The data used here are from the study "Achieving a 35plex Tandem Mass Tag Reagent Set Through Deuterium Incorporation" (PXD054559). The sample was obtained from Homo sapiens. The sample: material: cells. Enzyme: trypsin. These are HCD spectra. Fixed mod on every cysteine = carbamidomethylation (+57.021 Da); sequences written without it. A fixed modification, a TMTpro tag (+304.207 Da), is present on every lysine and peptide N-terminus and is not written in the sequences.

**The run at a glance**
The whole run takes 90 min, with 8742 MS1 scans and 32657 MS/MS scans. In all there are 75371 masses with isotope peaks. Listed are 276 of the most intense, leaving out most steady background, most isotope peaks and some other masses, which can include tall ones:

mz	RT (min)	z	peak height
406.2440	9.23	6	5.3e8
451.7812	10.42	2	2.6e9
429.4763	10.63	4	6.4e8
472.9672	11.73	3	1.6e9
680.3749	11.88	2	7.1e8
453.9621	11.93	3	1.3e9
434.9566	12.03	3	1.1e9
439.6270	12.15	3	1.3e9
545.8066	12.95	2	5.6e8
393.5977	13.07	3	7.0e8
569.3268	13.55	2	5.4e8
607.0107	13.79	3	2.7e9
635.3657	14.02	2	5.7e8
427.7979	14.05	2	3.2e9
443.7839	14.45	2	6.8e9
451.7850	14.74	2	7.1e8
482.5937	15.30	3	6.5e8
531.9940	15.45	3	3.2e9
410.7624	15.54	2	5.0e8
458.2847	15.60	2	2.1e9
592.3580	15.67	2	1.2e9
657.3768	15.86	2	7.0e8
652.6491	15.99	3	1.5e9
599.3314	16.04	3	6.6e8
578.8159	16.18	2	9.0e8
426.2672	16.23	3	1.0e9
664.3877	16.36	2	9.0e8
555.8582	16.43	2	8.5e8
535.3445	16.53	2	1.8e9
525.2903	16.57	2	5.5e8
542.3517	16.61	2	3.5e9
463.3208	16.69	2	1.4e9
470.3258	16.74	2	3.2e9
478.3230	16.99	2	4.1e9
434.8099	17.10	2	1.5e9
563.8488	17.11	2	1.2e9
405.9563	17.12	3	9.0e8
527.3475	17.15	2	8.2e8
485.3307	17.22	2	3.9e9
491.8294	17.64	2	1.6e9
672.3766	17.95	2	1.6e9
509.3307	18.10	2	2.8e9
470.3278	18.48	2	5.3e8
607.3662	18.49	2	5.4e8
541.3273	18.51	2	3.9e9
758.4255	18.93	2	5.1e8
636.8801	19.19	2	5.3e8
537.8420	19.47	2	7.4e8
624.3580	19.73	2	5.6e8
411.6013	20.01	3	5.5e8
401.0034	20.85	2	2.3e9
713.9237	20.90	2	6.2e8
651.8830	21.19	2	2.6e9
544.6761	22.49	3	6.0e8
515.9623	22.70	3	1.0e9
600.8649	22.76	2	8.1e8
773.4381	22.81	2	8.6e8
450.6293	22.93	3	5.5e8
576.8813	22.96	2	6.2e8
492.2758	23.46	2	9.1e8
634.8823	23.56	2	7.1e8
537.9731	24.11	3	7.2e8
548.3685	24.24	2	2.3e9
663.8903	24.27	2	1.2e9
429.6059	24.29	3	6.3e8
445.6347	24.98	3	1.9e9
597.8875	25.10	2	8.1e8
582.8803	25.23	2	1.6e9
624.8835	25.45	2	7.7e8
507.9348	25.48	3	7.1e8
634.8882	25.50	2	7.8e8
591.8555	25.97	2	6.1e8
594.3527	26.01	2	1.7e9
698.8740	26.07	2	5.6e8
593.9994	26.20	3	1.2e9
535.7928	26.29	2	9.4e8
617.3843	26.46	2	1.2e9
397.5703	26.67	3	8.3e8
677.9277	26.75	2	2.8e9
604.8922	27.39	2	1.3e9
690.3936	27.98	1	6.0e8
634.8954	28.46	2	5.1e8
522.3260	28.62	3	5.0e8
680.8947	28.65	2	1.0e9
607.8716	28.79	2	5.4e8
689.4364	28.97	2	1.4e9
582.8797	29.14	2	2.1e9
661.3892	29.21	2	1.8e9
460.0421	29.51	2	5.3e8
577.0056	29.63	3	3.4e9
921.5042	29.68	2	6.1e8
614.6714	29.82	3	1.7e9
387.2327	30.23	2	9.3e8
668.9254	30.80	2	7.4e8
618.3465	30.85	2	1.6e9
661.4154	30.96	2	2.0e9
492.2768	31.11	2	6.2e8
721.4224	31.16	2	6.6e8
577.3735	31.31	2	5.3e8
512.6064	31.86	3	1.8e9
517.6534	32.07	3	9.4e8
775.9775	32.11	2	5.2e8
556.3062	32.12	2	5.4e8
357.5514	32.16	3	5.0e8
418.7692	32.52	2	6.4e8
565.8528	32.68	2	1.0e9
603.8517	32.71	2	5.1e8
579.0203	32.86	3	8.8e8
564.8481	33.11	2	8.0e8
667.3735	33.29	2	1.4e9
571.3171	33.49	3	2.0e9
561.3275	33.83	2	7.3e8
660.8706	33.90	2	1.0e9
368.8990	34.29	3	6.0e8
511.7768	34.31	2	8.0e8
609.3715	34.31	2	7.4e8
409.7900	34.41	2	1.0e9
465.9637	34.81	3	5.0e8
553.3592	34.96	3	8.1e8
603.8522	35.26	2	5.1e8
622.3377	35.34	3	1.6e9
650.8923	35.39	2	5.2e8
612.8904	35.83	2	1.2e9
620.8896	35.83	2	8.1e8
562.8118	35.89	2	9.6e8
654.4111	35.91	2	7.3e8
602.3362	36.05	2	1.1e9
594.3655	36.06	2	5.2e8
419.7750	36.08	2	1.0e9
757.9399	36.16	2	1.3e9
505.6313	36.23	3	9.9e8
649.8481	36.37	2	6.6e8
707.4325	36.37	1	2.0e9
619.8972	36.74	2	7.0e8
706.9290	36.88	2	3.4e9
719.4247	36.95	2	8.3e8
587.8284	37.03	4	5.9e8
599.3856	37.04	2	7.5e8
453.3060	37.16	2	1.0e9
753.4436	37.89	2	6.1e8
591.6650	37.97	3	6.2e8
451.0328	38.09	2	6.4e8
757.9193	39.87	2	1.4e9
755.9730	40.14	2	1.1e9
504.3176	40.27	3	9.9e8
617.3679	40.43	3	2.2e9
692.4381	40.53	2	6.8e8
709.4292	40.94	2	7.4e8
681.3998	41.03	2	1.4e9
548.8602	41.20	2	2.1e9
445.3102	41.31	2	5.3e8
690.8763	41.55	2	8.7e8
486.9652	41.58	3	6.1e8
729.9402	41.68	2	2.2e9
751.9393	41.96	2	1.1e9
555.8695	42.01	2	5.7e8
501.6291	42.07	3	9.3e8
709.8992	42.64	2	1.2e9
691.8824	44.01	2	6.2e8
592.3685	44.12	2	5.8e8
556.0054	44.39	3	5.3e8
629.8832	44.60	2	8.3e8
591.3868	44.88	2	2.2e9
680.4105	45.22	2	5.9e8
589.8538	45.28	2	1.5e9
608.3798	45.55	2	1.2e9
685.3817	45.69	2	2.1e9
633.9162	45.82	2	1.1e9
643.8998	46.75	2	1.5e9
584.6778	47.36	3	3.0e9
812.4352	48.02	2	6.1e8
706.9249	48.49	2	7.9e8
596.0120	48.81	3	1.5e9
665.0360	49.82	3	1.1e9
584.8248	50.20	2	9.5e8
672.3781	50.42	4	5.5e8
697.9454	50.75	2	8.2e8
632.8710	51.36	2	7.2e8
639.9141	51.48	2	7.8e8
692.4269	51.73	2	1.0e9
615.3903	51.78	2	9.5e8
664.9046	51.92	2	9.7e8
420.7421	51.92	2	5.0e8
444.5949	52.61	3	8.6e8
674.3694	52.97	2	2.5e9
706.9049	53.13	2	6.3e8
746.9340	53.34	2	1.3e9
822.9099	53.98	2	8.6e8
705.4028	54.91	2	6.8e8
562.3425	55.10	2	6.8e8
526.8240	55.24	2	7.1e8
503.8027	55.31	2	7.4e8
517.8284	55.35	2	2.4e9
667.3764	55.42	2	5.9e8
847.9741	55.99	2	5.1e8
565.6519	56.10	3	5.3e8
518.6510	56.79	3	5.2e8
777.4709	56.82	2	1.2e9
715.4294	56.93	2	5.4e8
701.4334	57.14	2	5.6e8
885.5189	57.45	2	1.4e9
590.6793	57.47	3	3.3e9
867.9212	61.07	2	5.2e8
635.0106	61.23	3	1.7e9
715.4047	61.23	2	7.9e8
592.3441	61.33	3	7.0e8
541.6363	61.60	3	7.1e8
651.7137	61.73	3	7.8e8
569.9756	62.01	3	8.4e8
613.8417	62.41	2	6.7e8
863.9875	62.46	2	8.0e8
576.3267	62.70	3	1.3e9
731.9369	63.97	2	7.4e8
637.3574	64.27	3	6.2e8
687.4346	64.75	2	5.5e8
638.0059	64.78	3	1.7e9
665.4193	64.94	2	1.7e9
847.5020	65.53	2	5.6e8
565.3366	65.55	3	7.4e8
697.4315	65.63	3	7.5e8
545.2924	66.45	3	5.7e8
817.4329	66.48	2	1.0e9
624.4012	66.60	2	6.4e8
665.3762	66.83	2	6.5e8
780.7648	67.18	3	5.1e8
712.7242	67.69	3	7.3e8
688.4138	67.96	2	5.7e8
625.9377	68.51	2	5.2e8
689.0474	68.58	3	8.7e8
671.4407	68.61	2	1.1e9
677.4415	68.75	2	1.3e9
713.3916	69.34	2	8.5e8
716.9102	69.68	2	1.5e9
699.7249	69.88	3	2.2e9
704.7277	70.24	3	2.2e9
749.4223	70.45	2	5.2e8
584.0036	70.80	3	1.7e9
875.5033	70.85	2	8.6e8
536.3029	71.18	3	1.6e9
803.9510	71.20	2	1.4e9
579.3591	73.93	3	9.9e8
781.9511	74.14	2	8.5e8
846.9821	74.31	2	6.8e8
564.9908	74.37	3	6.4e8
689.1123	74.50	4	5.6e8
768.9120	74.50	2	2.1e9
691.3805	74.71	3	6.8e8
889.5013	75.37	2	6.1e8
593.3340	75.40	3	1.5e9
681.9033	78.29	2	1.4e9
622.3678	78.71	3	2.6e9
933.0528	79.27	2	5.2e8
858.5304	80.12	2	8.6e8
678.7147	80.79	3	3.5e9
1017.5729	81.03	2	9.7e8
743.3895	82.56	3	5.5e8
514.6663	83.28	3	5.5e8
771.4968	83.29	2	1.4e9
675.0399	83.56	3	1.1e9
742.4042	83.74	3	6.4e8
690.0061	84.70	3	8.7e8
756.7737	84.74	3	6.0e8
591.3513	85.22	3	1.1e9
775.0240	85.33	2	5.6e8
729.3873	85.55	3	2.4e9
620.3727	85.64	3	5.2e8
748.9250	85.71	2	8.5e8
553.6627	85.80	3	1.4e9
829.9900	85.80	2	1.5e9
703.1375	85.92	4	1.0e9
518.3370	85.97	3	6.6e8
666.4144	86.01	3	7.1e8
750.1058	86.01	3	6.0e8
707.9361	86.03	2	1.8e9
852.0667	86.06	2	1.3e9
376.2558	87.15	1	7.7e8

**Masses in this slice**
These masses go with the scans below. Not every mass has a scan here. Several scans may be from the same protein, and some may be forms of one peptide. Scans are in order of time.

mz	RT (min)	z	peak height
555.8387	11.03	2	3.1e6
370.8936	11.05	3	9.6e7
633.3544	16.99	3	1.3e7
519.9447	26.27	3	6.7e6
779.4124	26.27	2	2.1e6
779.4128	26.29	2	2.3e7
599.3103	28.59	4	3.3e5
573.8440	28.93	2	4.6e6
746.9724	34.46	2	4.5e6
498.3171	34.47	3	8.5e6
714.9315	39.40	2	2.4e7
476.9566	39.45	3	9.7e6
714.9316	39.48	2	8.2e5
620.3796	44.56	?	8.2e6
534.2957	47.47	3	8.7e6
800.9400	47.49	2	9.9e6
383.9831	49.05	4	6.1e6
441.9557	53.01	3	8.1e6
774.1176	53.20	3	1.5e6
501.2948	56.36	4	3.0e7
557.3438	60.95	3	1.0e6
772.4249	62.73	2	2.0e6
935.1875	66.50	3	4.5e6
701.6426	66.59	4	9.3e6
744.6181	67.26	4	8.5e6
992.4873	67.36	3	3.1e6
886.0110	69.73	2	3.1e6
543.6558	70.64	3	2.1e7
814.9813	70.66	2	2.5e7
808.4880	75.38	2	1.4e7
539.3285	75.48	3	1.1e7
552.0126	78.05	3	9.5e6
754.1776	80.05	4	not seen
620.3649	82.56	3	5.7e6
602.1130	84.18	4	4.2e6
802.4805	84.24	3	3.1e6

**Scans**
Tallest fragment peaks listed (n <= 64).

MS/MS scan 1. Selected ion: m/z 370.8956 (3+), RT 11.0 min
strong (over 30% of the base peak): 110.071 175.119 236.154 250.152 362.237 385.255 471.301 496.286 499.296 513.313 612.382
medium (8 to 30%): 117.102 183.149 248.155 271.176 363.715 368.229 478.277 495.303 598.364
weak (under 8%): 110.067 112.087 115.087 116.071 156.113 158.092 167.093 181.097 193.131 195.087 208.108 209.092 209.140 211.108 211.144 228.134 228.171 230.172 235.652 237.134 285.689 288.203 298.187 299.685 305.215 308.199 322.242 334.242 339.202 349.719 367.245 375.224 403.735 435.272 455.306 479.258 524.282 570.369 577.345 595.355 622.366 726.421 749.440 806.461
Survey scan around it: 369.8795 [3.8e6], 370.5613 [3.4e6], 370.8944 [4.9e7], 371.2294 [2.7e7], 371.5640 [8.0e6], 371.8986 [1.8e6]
First choice: GHVQPIR
Probability: 99%
From: Putative ribosomal protein eS26-like (RPS26P11, Q5JNZ5) (or a close relative)
Annotation: 110.071 imm H, 112.087 imm R-17, 158.092 y1-17, 175.119 y1, 183.149 int(PI-28), 193.131 y3^2, 209.140 int(HV-28), 211.144 int(PI), 228.134 int(VQ), 237.134 int(HV), 250.152 b2^2, 271.176 y2-17, 288.203 y2, 299.685 b3^2, 305.215 cleaved tag, 334.242 a1, 339.202 int(QPI), 362.237 b1, 363.715 b4^2, 367.245 y3-18, 368.229 y3-17, 375.224 y6^2, 385.255 y3, 471.301 a2, 495.303 y4-18, 496.286 y4-17, 499.296 b2, 513.313 y4, 570.369 a3, 595.355 y5-17, 598.364 b3, 612.382 y5, 726.421 b4, 749.440 y6

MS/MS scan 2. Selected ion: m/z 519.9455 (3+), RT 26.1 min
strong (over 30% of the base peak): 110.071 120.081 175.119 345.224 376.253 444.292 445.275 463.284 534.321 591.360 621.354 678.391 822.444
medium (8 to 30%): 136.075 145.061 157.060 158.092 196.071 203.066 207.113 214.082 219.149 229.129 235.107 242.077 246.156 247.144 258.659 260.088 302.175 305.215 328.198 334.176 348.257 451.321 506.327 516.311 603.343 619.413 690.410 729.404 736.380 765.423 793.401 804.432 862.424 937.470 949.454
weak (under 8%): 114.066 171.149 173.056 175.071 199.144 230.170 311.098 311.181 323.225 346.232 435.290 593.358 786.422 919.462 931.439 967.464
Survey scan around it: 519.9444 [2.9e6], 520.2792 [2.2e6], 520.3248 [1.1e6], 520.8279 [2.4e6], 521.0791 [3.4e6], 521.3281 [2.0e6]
First choice: ASASDGSSFVVAR
Probability: 99%
From: Golgi-associated plant pathogenesis-related protein 1 (GLIPR2, Q9H4G4)
Annotation: 120.081 imm F, 145.061 int(GS), 157.060 int(SS-18), 158.092 y1-17, 171.149 int(VV-28), 173.056 int(DG), 175.071 int(SS), 175.119 y1, 199.144 int(VV), 203.066 int(SD), 207.113 int(SF-28), 219.149 int(FV-28), 229.129 y2-17, 235.107 int(SF), 242.077 int(SDG-18), 246.156 y2, 247.144 int(FV), 260.088 int(SDG), 305.215 cleaved tag, 328.198 y3-17, 334.176 int(SFV), 345.224 y3, 348.257 a1, 376.253 b1, 435.290 a2, 444.292 y4, 445.275 b2-18, 463.284 b2, 506.327 a3, 516.311 b3-18, 534.321 b3, 591.360 y5, 593.358 a4, 603.343 b4-18, 621.354 b4, 678.391 y6, 736.380 b5, 765.423 y7, 793.401 b6, 804.432 y8-18, 822.444 y8, 862.424 b7-18, 919.462 y9-18, 937.470 y9, 949.454 b8-18, 967.464 b8

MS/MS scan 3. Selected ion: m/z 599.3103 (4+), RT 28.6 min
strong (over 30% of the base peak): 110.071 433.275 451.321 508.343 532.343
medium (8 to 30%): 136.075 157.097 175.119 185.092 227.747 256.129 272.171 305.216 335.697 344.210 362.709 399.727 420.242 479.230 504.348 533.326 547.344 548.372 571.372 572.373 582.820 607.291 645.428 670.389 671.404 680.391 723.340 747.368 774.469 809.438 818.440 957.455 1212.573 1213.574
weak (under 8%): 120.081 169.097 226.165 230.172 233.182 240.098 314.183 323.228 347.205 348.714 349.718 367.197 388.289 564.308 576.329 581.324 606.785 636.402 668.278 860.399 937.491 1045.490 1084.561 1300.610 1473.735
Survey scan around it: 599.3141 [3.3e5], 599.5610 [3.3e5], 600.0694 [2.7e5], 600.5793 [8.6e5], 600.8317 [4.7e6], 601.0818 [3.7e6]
First choice: DLHQPSLSPASPHSQGFER
Probability: 99%
From: Oxysterol-binding protein-related protein 8 (OSBPL8, Q9BZF1)
Annotation: 110.071 imm H, 120.081 imm F, 175.119 y1, 256.129 int(SPA), 305.216 cleaved tag, 335.697 b3^2, 399.727 b4^2, 420.242 b1, 479.230 y8^2, 533.326 b2, 582.820 b8-18^2, 606.785 y11^2, 670.389 b3, 723.340 y6, 860.399 y7, 957.455 y8, 1212.573 y11, 1213.574 y11 13C

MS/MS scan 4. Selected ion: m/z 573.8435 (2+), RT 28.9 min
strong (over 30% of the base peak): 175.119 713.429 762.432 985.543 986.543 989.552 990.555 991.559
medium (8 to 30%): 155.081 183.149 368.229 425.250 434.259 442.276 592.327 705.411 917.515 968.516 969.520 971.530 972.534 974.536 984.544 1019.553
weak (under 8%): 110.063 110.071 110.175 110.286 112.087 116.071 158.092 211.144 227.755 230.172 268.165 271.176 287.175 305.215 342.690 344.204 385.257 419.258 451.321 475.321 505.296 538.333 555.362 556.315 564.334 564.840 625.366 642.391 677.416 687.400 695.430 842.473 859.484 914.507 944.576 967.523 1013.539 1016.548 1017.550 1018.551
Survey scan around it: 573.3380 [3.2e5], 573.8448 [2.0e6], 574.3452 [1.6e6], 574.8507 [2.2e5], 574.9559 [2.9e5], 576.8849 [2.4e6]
First choice: EASLGPIR
Probability: 99%
From: Fidgetin-like protein 1 (FIGNL1, Q6PIW4)
Annotation: 112.087 imm R-17, 158.092 y1-17, 175.119 y1, 268.165 int(LGP), 271.176 y2-17, 305.215 cleaved tag, 368.229 y3-17, 385.257 y3, 425.250 y4-17, 434.259 b1, 442.276 y4, 505.296 b2, 538.333 y5-17, 555.362 y5, 564.334 a3, 564.840 prec-18^2, 592.327 b3, 625.366 y6-17, 642.391 y6, 677.416 a4, 687.400 b4-18, 705.411 b4, 713.429 y7, 762.432 b5, 859.484 b6

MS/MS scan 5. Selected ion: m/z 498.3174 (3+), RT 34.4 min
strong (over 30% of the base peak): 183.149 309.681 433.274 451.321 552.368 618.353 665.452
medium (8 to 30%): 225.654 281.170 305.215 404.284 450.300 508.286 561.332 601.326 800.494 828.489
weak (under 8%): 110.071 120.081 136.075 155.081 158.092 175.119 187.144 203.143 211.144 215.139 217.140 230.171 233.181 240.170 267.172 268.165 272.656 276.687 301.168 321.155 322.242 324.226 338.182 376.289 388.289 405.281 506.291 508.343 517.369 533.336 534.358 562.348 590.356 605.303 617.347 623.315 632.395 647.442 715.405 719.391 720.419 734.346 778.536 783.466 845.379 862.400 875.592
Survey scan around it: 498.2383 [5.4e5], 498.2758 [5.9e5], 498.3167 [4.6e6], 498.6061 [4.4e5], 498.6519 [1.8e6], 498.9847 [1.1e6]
First choice: QQGPILTK
Probability: 99%
From: a variant or close relative of Interleukin enhancer-binding factor 3 (ILF3, Q12906)
Annotation: 155.081 int(GP), 183.149 int(PI-28), 187.144 int(LT-28), 211.144 int(PI), 215.139 int(LT), 268.165 int(GPI), 276.687 y2^2, 305.215 cleaved tag, 324.226 y3-18^2, 405.281 a1, 433.274 b1, 451.321 y1, 533.336 a2, 534.358 y2-18, 552.368 y2, 561.332 b2, 590.356 a3, 601.326 b3-17, 618.353 b3, 647.442 y3-18, 665.452 y3, 715.405 b4, 778.536 y4, 800.494 a5, 828.489 b5, 875.592 y5

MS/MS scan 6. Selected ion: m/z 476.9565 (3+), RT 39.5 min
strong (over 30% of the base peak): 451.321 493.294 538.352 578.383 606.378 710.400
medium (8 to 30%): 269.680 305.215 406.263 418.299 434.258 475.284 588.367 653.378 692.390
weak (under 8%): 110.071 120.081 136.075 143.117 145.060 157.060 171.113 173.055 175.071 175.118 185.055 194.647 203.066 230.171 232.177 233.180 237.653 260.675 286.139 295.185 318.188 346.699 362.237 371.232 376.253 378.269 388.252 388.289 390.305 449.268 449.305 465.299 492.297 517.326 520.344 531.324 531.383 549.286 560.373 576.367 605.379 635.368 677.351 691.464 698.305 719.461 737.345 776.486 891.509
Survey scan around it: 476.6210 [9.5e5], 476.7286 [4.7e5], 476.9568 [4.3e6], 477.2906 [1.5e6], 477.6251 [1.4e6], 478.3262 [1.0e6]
First choice: TSLLGDSK
Probability: 99%
From: Oxysterol-binding protein-related protein 8 (OSBPL8, Q9BZF1)
Annotation: 143.117 int(LG-28), 145.060 int(GD-28), 171.113 int(LG), 173.055 int(GD), 175.071 int(DS-28), 185.055 int(DS-18), 203.066 int(DS), 260.675 y2-18^2, 269.680 y2^2, 286.139 int(LGD), 305.215 cleaved tag, 318.188 y3-18^2, 346.699 y4-18^2, 371.232 int(SLLG), 378.269 a1, 406.263 b1, 451.321 y1, 465.299 a2, 475.284 b2-18, 493.294 b2, 520.344 y2-18, 538.352 y2, 578.383 a3, 588.367 b3-18, 606.378 b3, 635.368 y3-18, 653.378 y3, 691.464 a4, 692.390 y4-18, 710.400 y4, 719.461 b4, 776.486 b5, 891.509 b6

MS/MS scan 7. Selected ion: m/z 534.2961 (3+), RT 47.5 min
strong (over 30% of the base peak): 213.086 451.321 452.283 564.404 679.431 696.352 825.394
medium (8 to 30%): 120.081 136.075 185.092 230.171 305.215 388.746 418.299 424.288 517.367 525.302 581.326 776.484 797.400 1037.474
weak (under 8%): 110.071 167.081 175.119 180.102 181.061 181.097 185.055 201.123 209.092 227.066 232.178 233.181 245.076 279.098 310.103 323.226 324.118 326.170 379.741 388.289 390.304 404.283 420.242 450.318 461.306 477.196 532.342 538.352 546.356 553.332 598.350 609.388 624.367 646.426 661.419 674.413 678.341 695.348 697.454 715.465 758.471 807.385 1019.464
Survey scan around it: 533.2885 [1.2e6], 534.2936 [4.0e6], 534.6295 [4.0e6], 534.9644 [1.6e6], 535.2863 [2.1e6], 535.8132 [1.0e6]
First choice: FEDEPDLK
Probability: 99%
From: Sorting nexin-7 (SNX7, Q9UNH6)
Annotation: 120.081 imm F, 185.092 int(PD-28), 213.086 int(PD), 227.066 int(ED-18), 245.076 int(ED), 305.215 cleaved tag, 326.170 int(PDL), 379.741 y4-18^2, 388.746 y4^2, 424.288 a1, 451.321 y1, 452.283 b1, 553.332 a2, 564.404 y2, 581.326 b2, 661.419 y3-18, 678.341 b3-18, 679.431 y3, 696.352 b3, 758.471 y4-18, 776.484 y4, 797.400 a4, 807.385 b4-18, 825.394 b4, 1019.464 b6-18, 1037.474 b6

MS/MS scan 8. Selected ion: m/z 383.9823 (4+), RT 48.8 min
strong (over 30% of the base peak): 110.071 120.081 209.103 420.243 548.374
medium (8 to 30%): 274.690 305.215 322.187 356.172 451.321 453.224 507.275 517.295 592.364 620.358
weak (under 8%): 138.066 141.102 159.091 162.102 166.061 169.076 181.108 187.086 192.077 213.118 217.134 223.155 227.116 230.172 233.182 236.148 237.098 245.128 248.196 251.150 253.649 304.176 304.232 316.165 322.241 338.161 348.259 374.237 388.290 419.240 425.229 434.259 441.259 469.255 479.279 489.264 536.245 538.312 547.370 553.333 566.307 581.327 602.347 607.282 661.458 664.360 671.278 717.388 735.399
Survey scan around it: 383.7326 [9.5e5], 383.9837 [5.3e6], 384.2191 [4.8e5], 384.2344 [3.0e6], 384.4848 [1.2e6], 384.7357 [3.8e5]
First choice: DPFAHLPK
Probability: 99%
From: Elongation factor 1-gamma (EEF1G, P26641)
Annotation: 110.071 imm H, 120.081 imm F, 181.108 int(AH-28), 209.103 int(AH), 217.134 int(PF-28), 223.155 int(HL-28), 245.128 int(PF), 251.150 int(HL), 274.690 y2^2, 305.215 cleaved tag, 316.165 int(PFA), 322.187 int(AHL), 356.172 int(FAH), 419.240 int(AHLP), 420.243 b1, 451.321 y1, 453.224 int(PFAH), 469.255 int(FAHL), 517.295 b2, 548.374 y2, 566.307 int(PFAHL), 661.458 y3, 664.360 b3, 717.388 b4-18, 735.399 b4

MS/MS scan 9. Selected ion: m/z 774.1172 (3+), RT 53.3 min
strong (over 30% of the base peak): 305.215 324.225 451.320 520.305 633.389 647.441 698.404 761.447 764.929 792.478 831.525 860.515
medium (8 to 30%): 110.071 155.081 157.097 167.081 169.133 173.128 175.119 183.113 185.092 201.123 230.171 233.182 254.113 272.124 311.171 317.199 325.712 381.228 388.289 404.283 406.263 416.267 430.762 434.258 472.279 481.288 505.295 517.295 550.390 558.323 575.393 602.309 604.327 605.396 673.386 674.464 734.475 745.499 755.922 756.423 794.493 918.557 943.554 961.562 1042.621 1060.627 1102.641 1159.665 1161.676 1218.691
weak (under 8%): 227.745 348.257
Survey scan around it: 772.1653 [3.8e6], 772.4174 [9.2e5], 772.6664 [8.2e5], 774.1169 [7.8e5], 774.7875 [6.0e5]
First choice: TNIQVTVTGPSSPSPVK
Probability: 99%
From: CD109 antigen (CD109, Q6YHK3)
Annotation: 155.081 int(GP), 157.097 int(PS-28), 167.081 int(PS-18), 173.128 int(VT-28), 183.113 int(VT-18), 185.092 int(PS), 201.123 int(VT), 254.113 int(PSS-18), 272.124 int(PSS), 305.215 cleaved tag, 324.225 y3^2, 406.263 b1, 416.267 y5^2, 451.320 y1, 520.305 b2, 550.390 y2, 605.396 a3, 633.389 b3, 647.441 y3, 734.475 y4, 761.447 b4, 831.525 y5, 860.515 b5, 918.557 y6, 943.554 b6-18, 961.562 b6, 1042.621 b7-18, 1060.627 b7, 1102.641 y8, 1159.665 y9, 1161.676 b8, 1218.691 b9

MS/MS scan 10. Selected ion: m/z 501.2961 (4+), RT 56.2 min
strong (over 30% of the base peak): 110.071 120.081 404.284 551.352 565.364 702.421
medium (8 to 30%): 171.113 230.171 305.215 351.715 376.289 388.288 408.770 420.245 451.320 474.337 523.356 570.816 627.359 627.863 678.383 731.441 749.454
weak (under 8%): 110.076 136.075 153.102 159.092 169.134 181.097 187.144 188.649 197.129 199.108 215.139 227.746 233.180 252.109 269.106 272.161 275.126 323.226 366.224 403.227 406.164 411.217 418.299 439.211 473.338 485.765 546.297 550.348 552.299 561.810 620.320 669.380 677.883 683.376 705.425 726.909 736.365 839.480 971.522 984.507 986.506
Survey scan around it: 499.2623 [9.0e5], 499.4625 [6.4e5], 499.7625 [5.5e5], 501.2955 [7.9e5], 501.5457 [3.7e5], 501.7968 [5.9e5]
First choice: VFPTLGIMHHNK
Probability: 99%
From: Elongation factor 1-gamma (EEF1G, P26641)
Annotation: 110.071 imm H, 120.081 imm F, 171.113 int(LG), 181.097 int(PT-18), 187.144 int(TL-28), 197.129 int(TL-18), 199.108 int(PT), 215.139 int(TL), 252.109 int(HN), 269.106 int(MH), 272.161 int(TLG), 275.126 int(HH), 305.215 cleaved tag, 351.715 y3^2, 376.289 a1, 404.284 b1, 406.164 int(MHH), 420.245 y4^2, 439.211 int(GIMH), 451.320 y1, 485.765 y5^2, 523.356 a2, 551.352 b2, 565.364 y2, 570.816 y7^2, 627.359 y8^2, 627.863 y8^2 13C, 677.883 y9^2, 678.383 y9^2 13C, 702.421 y3, 731.441 b4-18, 749.454 b4, 839.480 y4

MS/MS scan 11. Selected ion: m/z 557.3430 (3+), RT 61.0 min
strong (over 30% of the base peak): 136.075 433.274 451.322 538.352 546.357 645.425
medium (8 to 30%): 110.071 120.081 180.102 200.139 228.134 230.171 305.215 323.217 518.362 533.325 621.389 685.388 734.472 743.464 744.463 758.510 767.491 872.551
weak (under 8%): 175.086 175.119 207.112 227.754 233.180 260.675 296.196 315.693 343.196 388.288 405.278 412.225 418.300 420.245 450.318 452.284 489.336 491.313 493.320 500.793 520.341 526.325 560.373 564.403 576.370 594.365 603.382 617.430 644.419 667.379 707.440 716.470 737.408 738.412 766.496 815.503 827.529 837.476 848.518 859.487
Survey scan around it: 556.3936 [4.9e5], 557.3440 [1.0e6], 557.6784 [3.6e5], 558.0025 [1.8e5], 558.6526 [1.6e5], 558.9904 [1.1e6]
First choice: QIVINLM(+15.99)SK
Probability: 99%
From: Fidgetin-like protein 1 (FIGNL1, Q6PIW4)
Annotation: 200.139 int(IN-28), 228.134 int(IN), 260.675 y2-18^2, 305.215 cleaved tag, 343.196 y3^2, 405.278 a1, 433.274 b1, 451.322 y1, 518.362 a2, 520.341 y2-18, 538.352 y2, 546.357 b2, 617.430 a3, 621.389 y3-64, 645.425 b3, 667.379 y3-18, 685.388 y3, 734.472 y4-64, 758.510 b4, 848.518 y5-64, 872.551 b5

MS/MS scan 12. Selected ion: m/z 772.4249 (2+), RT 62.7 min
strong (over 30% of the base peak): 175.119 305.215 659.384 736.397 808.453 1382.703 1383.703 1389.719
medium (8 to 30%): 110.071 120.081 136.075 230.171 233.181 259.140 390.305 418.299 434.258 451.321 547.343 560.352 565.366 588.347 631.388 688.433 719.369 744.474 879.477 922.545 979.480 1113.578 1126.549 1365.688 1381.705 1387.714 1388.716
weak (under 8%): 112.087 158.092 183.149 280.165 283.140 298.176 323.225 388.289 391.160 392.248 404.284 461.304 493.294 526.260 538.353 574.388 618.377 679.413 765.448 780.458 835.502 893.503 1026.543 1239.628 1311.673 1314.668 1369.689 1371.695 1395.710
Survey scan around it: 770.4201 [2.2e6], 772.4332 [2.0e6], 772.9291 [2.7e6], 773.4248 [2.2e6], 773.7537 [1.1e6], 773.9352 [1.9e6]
First choice: LFGGEPLSYTR
Probability: 99%
From: Transferrin receptor protein 1 (TFRC, P02786)
Annotation: 112.087 imm R-17, 120.081 imm F, 136.075 imm Y, 158.092 y1-17, 175.119 y1, 259.140 y2-17, 280.165 int(PLS-18), 298.176 int(PLS), 305.215 cleaved tag, 390.305 a1, 391.160 int(FGGE), 418.299 b1, 526.260 y4, 565.366 b2, 679.413 b4, 719.369 y6-17, 736.397 y6, 780.458 a5, 808.453 b5, 979.480 y9, 1126.549 y10

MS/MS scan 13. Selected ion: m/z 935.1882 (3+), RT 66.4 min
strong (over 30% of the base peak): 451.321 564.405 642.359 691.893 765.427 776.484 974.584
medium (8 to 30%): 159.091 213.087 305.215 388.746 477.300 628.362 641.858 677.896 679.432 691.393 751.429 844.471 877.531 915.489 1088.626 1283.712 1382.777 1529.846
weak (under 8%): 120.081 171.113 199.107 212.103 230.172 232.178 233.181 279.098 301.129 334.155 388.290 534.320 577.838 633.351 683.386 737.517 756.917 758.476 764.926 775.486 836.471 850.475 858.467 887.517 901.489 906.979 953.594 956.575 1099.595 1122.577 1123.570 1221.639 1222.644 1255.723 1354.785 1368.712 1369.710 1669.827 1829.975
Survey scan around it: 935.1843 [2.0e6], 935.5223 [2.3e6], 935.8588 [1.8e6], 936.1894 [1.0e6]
First choice: KTDNSEVFWNPTPDIK
Probability: 99%
From: Oxysterol-binding protein-related protein 8 (OSBPL8, Q9BZF1)
Annotation: 120.081 imm F, 159.091 imm W, 171.113 int(PT-28), 199.107 int(PT), 212.103 int(NP), 213.087 int(PD), 301.129 int(WN), 305.215 cleaved tag, 334.155 int(FW), 388.746 y4^2, 451.321 y1, 477.300 b3^2, 534.320 b4^2, 564.405 y2, 577.838 b5^2, 633.351 b6-18^2, 642.359 b6^2, 679.432 y3, 683.386 b7-17^2, 691.893 b7^2, 737.517 b1, 756.917 b8-17^2, 758.476 y4-18, 765.427 b8^2, 776.484 y4, 858.467 b9^2, 877.531 y5, 906.979 b10-17^2, 915.489 b10^2, 953.594 b3, 956.575 y6-18, 974.584 y6, 1088.626 y7, 1255.723 a6, 1283.712 b6, 1354.785 a7, 1382.777 b7, 1529.846 b8, 1829.975 b10

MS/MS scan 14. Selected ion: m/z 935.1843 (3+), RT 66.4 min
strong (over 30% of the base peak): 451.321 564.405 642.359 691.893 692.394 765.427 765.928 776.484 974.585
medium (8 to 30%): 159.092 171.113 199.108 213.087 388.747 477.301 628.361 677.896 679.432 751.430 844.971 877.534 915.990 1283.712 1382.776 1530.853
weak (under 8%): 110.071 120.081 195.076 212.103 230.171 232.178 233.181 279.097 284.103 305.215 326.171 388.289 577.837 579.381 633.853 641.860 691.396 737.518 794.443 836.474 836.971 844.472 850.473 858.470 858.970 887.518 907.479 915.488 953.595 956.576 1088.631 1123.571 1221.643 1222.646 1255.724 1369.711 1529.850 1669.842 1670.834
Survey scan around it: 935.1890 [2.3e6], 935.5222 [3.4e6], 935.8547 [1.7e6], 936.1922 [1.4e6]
Same precursor as scan 13 and at about the same time. Shared peaks include scan 13's y1, y2, y3, y4, y4^2, y5, y6 and y7.
First choice: KTDNSEVFWNPTPDIK
Probability: 99%
From: Oxysterol-binding protein-related protein 8 (OSBPL8, Q9BZF1)
Annotation: 120.081 imm F, 159.092 imm W, 171.113 int(PT-28), 199.108 int(PT), 212.103 int(NP), 213.087 int(PD), 305.215 cleaved tag, 326.171 int(PDI), 388.747 y4^2, 451.321 y1, 477.301 b3^2, 564.405 y2, 577.837 b5^2, 642.359 b6^2, 679.432 y3, 691.893 b7^2, 692.394 b7^2 13C, 737.518 b1, 765.427 b8^2, 765.928 b8^2 13C, 776.484 y4, 858.470 b9^2, 858.970 b9^2 13C, 877.534 y5, 915.488 b10^2, 915.990 b10^2 13C, 953.595 b3, 956.576 y6-18, 974.585 y6, 1088.631 y7, 1255.724 a6, 1283.712 b6, 1382.776 b7, 1529.850 b8, 1530.853 b8 13C

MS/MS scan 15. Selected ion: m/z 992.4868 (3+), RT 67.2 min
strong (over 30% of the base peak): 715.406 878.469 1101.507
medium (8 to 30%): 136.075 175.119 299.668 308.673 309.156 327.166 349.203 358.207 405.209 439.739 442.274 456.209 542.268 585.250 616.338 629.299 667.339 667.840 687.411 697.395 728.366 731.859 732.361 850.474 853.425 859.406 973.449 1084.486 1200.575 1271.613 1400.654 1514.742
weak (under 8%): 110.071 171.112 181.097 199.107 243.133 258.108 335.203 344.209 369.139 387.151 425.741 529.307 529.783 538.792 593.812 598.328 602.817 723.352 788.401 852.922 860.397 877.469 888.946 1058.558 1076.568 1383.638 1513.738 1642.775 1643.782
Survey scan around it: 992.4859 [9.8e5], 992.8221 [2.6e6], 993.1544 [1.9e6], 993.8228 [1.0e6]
First choice: HSSVYPTQEELEAVQNMVSHTER
Probability: 99%
From: Interleukin enhancer-binding factor 3 (ILF3, Q12906)
Annotation: 110.071 imm H, 136.075 imm Y, 171.112 int(AV), 175.119 y1, 181.097 int(PT-18), 199.107 int(PT), 243.133 int(EL), 258.108 int(QE), 299.668 b3-18^2, 308.673 b3^2, 309.156 int(PTQ-18), 327.166 int(PTQ), 349.203 b4-18^2, 358.207 b4^2, 369.139 int(QEE-18), 387.151 int(QEE), 405.209 y3, 439.739 b5^2, 442.274 b1, 456.209 int(PTQE), 529.307 b2, 529.783 b7-18^2, 538.792 b7^2, 542.268 y4, 585.250 int(PTQEE), 593.812 b8-18^2, 598.328 b3-18, 602.817 b8^2, 616.338 b3, 629.299 y5, 667.339 b9^2, 667.840 b9^2 13C, 687.411 a4, 697.395 b4-18, 715.406 b4, 723.352 b10-17^2, 728.366 y6, 731.859 b10^2, 732.361 b10^2 13C, 788.401 b11^2, 850.474 a5, 852.922 b12^2, 853.425 b12^2 13C, 859.406 y7, 878.469 b5, 973.449 y8, 1058.558 b7-18, 1076.568 b7, 1084.486 y9-17, 1101.507 y9, 1200.575 y10, 1271.613 y11, 1383.638 y12-17, 1400.654 y12, 1513.738 y13, 1514.742 y13 13C, 1642.775 y14, 1643.782 y14 13C

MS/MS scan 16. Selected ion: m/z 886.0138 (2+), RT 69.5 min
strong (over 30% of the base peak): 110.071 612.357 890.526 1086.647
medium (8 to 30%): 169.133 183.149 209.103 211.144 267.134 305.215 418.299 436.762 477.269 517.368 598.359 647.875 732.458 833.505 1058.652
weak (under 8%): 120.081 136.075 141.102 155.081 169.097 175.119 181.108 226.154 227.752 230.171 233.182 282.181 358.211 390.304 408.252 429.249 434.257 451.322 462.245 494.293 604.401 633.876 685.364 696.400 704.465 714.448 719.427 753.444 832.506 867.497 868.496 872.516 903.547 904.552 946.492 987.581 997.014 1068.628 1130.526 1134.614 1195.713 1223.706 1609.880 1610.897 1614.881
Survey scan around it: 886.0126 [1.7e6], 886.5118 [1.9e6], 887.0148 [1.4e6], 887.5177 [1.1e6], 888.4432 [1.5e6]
First choice: LVSQTGPVHAPIFT
Probability: 90%
From: Interleukin enhancer-binding factor 3 (ILF3, Q12906)
Annotation: 110.071 imm H, 120.081 imm F, 141.102 int(AP-28), 155.081 int(GP), 169.097 int(AP), 181.108 int(HA-28), 183.149 int(PI-28), 209.103 int(HA), 211.144 int(PI), 267.134 y2, 282.181 int(API), 305.215 cleaved tag, 358.211 int(PIF), 390.304 a1, 418.299 b1, 429.249 int(APIF), 477.269 y4, 517.368 b2, 604.401 b3, 612.357 b9^2, 647.875 b10^2, 685.364 y6, 696.400 b11^2, 704.465 a4, 714.448 b4-18, 732.458 b4, 833.505 b5, 872.516 b6-18, 890.526 b6, 987.581 b7, 1058.652 a8, 1068.628 b8-18, 1086.647 b8, 1195.713 a9, 1223.706 b9

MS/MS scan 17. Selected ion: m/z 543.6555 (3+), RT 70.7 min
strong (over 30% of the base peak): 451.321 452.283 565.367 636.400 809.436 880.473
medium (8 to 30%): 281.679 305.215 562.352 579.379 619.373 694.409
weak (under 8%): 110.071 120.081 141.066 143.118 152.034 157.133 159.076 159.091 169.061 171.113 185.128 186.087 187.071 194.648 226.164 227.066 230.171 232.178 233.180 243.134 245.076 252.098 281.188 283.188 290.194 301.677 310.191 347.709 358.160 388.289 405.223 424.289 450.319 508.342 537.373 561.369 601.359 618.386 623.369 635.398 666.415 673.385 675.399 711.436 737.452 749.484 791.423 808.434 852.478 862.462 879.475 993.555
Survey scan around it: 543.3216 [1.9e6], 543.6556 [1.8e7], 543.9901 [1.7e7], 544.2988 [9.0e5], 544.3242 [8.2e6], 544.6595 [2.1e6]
First choice: FLEDALGQK
Probability: 99%
From: Rho family-interacting cell polarization regulator 1 (RIPOR1, Q6ZS17)
Annotation: 120.081 imm F, 143.118 int(LG-28), 157.133 int(AL-28), 159.076 int(DA-28), 171.113 int(LG), 185.128 int(AL), 186.087 int(GQ), 187.071 int(DA), 226.164 y1^2, 227.066 int(ED-18), 243.134 int(LE), 245.076 int(ED), 281.679 y2-17^2, 290.194 y2^2, 305.215 cleaved tag, 310.191 y3-17^2, 358.160 int(LED), 424.289 a1, 451.321 y1, 452.283 b1, 537.373 a2, 561.369 y2-18, 562.352 y2-17, 565.367 b2, 579.379 y2, 618.386 y3-18, 619.373 y3-17, 636.400 y3, 666.415 a3, 694.409 b3, 749.484 y4, 791.423 b4-18, 809.436 b4, 852.478 a5, 862.462 b5-18, 880.473 b5, 993.555 b6

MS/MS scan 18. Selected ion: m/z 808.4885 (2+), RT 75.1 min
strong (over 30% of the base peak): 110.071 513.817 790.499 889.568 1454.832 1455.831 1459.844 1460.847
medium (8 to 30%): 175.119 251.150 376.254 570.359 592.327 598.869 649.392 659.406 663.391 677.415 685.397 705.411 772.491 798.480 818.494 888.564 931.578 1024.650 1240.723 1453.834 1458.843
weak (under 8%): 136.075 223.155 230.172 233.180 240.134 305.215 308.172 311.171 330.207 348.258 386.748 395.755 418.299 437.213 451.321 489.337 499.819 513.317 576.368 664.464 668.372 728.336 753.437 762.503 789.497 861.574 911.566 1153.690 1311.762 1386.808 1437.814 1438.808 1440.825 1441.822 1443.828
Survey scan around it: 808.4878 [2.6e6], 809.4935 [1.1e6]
First choice: ASELLLPAAASLR
Probability: 99%
From: HAUS augmin-like complex subunit 5 (HAUS5, O94927)
Annotation: 175.119 y1, 305.215 cleaved tag, 348.258 a1, 376.254 b1, 592.327 b3, 668.372 y7-17, 677.415 a4, 685.397 y7, 705.411 b4, 790.499 a5, 798.480 y8, 818.494 b5, 911.566 y9, 931.578 b6, 1024.650 y10, 1153.690 y11, 1240.723 y12

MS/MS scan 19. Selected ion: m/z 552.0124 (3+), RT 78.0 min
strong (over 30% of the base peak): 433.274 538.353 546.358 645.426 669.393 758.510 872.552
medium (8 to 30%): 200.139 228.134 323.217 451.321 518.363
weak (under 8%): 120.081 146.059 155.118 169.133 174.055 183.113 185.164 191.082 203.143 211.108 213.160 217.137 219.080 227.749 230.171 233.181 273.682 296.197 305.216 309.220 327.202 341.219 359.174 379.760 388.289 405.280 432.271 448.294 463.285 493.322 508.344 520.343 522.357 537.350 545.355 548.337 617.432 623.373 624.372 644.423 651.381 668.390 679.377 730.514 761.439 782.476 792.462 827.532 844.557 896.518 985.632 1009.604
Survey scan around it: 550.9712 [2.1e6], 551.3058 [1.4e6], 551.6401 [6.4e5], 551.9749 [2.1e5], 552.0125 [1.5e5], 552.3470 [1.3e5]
Relative to scan 11, the neutral mass is about 15.99 Da lighter. Shared peaks include that scan's b1, b2, b3, b4, b5, y1 and y2. Shifted by that mass: scan 11's y3 to 669.393.
First choice: QIVINLMSK
Probability: 99%
From: Fidgetin-like protein 1 (FIGNL1, Q6PIW4)
Annotation: 185.164 int(IV-28), 200.139 int(IN-28), 213.160 int(IV), 219.080 int(MS), 228.134 int(IN), 305.216 cleaved tag, 327.202 int(VIN), 341.219 int(INL), 359.174 int(NLM), 405.280 a1, 433.274 b1, 451.321 y1, 518.363 a2, 520.343 y2-18, 538.353 y2, 546.358 b2, 617.432 a3, 645.426 b3, 651.381 y3-18, 669.393 y3, 730.514 a4, 758.510 b4, 782.476 y4, 844.557 a5, 872.552 b5, 896.518 y5, 985.632 b6, 1009.604 y6

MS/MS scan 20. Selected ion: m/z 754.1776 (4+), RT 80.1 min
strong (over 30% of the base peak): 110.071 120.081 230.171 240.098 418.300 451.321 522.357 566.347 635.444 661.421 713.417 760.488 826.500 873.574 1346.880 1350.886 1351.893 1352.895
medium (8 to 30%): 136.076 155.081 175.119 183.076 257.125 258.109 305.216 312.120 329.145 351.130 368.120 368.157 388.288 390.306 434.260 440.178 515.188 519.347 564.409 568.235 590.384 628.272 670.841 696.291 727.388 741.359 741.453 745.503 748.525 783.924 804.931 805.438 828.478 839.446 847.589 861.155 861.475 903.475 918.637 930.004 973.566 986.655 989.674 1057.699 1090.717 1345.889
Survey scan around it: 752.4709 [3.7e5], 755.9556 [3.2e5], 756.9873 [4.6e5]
First choice: EPPLSLTIHLTSPVVREEMEK
Probability: 90%
From: Interleukin enhancer-binding factor 3 (ILF3, Q12906)
Annotation: 110.071 imm H, 305.216 cleaved tag, 434.260 b1, 451.321 y1, 741.453 b4, 804.931 y11^2, 805.438 y11^2 13C, 828.478 b5, 861.475 y12^2, 930.004 y13^2

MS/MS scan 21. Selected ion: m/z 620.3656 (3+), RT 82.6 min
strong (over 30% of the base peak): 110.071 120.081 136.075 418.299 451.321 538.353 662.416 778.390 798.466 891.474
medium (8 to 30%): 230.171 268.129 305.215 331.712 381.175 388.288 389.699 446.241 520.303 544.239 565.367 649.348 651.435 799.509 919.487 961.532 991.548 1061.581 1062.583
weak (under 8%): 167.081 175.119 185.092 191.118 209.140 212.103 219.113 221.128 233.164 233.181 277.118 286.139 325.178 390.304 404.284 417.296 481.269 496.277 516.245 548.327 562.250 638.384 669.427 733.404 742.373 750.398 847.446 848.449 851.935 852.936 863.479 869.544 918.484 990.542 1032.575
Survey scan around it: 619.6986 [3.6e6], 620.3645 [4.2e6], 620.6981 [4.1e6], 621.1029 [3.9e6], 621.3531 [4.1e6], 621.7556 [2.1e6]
First choice: TNEELVAFLSK
Probability: 99%
From: Xylosyltransferase 2 (XYLT2, Q9H1B5)
Annotation: 120.081 imm F, 191.118 int(AF-28), 219.113 int(AF), 305.215 cleaved tag, 451.321 y1, 520.303 b2, 538.353 y2, 649.348 b3, 651.435 y3, 750.398 a4, 778.390 b4, 863.479 a5, 869.544 y5, 891.474 b5, 990.542 b6, 1061.581 b7, 1062.583 b7 13C

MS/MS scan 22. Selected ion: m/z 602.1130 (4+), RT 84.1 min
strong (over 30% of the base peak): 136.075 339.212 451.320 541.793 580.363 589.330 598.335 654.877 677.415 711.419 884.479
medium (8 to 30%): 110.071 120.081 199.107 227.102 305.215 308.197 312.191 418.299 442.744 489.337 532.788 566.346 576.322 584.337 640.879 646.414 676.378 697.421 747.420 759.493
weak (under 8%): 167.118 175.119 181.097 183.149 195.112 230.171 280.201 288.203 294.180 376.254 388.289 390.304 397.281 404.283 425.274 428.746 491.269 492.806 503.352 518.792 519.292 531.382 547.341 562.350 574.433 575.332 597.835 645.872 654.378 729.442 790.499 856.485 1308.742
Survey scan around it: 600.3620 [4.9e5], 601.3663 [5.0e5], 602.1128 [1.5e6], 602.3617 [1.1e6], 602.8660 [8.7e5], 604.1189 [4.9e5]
First choice: LEEAHPTLIIPPLPEK
Probability: 99%
From: Sorting nexin-7 (SNX7, Q9UNH6)
Annotation: 110.071 imm H, 167.118 int(PP-28), 181.097 int(PT-18), 195.112 int(PP), 199.107 int(PT), 227.102 int(PE), 294.180 int(PTL-18), 305.215 cleaved tag, 308.197 int(IPP), 312.191 int(PTL), 339.212 y3^2, 390.304 a1, 418.299 b1, 425.274 int(PTLI), 442.744 b5^2, 451.320 y1, 491.269 b6^2, 492.806 y6^2, 532.788 b7-18^2, 541.793 b7^2, 547.341 b2, 562.350 y2-18, 580.363 y2, 589.330 b8-18^2, 598.335 b8^2, 645.872 b9-18^2, 654.877 b9^2, 676.378 b3, 677.415 y3, 711.419 b10^2, 747.420 b4, 790.499 y4, 856.485 a5, 884.479 b5, 1308.742 b9

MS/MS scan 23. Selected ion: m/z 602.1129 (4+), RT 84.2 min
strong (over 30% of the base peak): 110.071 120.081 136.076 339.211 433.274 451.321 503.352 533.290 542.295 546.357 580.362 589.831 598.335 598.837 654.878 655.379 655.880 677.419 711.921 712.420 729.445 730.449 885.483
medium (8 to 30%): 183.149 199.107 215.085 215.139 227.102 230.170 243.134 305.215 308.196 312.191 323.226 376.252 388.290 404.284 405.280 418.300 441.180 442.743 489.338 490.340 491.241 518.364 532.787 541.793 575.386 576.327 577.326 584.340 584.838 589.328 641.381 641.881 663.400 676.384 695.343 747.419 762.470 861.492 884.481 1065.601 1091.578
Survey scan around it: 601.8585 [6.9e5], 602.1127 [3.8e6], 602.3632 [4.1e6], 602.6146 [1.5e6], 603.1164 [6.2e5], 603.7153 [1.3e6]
The same precursor as scan 22 and at about the same time. The peaks in common include that scan's b5^2, b7^2, b8^2, b9^2, y1, y2, y3 and y3^2.
First choice: LEEAHPTLIIPPLPEK
Probability: 99%
From: Sorting nexin-7 (SNX7, Q9UNH6)
Annotation: 110.071 imm H, 305.215 cleaved tag, 308.196 int(IPP), 312.191 int(PTL), 339.211 y3^2, 418.300 b1, 442.743 b5^2, 451.321 y1, 532.787 b7-18^2, 541.793 b7^2, 580.362 y2, 589.328 b8-18^2, 598.335 b8^2, 654.878 b9^2, 676.384 b3, 677.419 y3, 747.419 b4, 884.481 b5

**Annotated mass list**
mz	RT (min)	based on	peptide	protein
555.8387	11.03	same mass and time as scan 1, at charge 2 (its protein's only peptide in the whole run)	GHVQPIR	RPS26P11 (or a close relative) (rests on one peptide)
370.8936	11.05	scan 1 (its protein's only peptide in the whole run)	GHVQPIR	RPS26P11 (or a close relative) (rests on one peptide)
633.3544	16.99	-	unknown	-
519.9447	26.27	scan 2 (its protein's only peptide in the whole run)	ASASDGSSFVVAR	GLIPR2 (rests on one peptide)
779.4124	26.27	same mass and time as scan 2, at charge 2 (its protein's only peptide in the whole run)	ASASDGSSFVVAR	GLIPR2 (rests on one peptide)
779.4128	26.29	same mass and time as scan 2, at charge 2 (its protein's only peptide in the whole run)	ASASDGSSFVVAR	GLIPR2 (rests on one peptide)
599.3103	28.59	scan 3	DLHQPSLSPASPHSQGFER	OSBPL8
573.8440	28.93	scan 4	EASLGPIR	FIGNL1
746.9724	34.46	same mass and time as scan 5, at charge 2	QQGPILTK	a variant or close relative of ILF3
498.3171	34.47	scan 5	QQGPILTK	a variant or close relative of ILF3
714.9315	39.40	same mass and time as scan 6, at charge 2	TSLLGDSK	OSBPL8
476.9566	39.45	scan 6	TSLLGDSK	OSBPL8
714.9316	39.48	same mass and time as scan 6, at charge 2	TSLLGDSK	OSBPL8
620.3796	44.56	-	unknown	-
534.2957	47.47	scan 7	FEDEPDLK	SNX7
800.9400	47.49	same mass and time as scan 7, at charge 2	FEDEPDLK	SNX7
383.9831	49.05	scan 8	DPFAHLPK	EEF1G
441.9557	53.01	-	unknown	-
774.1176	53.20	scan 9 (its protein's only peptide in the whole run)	TNIQVTVTGPSSPSPVK	CD109 (rests on one peptide)
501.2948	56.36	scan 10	VFPTLGIMHHNK	EEF1G
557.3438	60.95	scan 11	QIVINLM(+15.99)SK	FIGNL1
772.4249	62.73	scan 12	LFGGEPLSYTR	TFRC
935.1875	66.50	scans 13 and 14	KTDNSEVFWNPTPDIK	OSBPL8
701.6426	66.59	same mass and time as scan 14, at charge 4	KTDNSEVFWNPTPDIK	OSBPL8
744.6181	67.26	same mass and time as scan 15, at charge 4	HSSVYPTQEELEAVQNMVSHTER	ILF3
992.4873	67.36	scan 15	HSSVYPTQEELEAVQNMVSHTER	ILF3
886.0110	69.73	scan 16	LVSQTGPVHAPIFT	ILF3
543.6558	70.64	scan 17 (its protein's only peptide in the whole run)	FLEDALGQK	RIPOR1 (rests on one peptide)
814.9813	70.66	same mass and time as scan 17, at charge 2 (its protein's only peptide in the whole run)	FLEDALGQK	RIPOR1 (rests on one peptide)
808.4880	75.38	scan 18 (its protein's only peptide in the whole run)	ASELLLPAAASLR	HAUS5 (rests on one peptide)
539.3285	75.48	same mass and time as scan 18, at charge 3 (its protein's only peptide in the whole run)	ASELLLPAAASLR	HAUS5 (rests on one peptide)
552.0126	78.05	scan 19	QIVINLMSK	FIGNL1
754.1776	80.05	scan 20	EPPLSLTIHLTSPVVREEMEK	ILF3
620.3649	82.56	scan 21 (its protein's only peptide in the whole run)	TNEELVAFLSK	XYLT2 (rests on one peptide)
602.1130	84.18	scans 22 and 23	LEEAHPTLIIPPLPEK	SNX7
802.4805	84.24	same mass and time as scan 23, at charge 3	LEEAHPTLIIPPLPEK	SNX7

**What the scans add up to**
- Scans 3, 6, 13 and 14: 3 peptides of Oxysterol-binding protein-related protein 8 (OSBPL8, Q9BZF1). These scans cover residues 13-20, 58-76 and 649-664 of its 889 residues.
- Scans 4, 11 and 19: 2 peptides of Fidgetin-like protein 1 (FIGNL1, Q6PIW4). These scans cover residues 575-583 and 614-621 of its 674 residues.
- Scans 5, 15, 16 and 20: 4 peptides of Interleukin enhancer-binding factor 3 (ILF3, Q12906) or of its close relatives.
- Scans 7, 22 and 23: 2 peptides of Sorting nexin-7 (SNX7, Q9UNH6). These scans cover residues 23-30 and 84-99 of its 387 residues.
- Scans 8 and 10: 2 peptides of Elongation factor 1-gamma (EEF1G, P26641). These scans cover residues 114-125 and 278-285 of its 437 residues.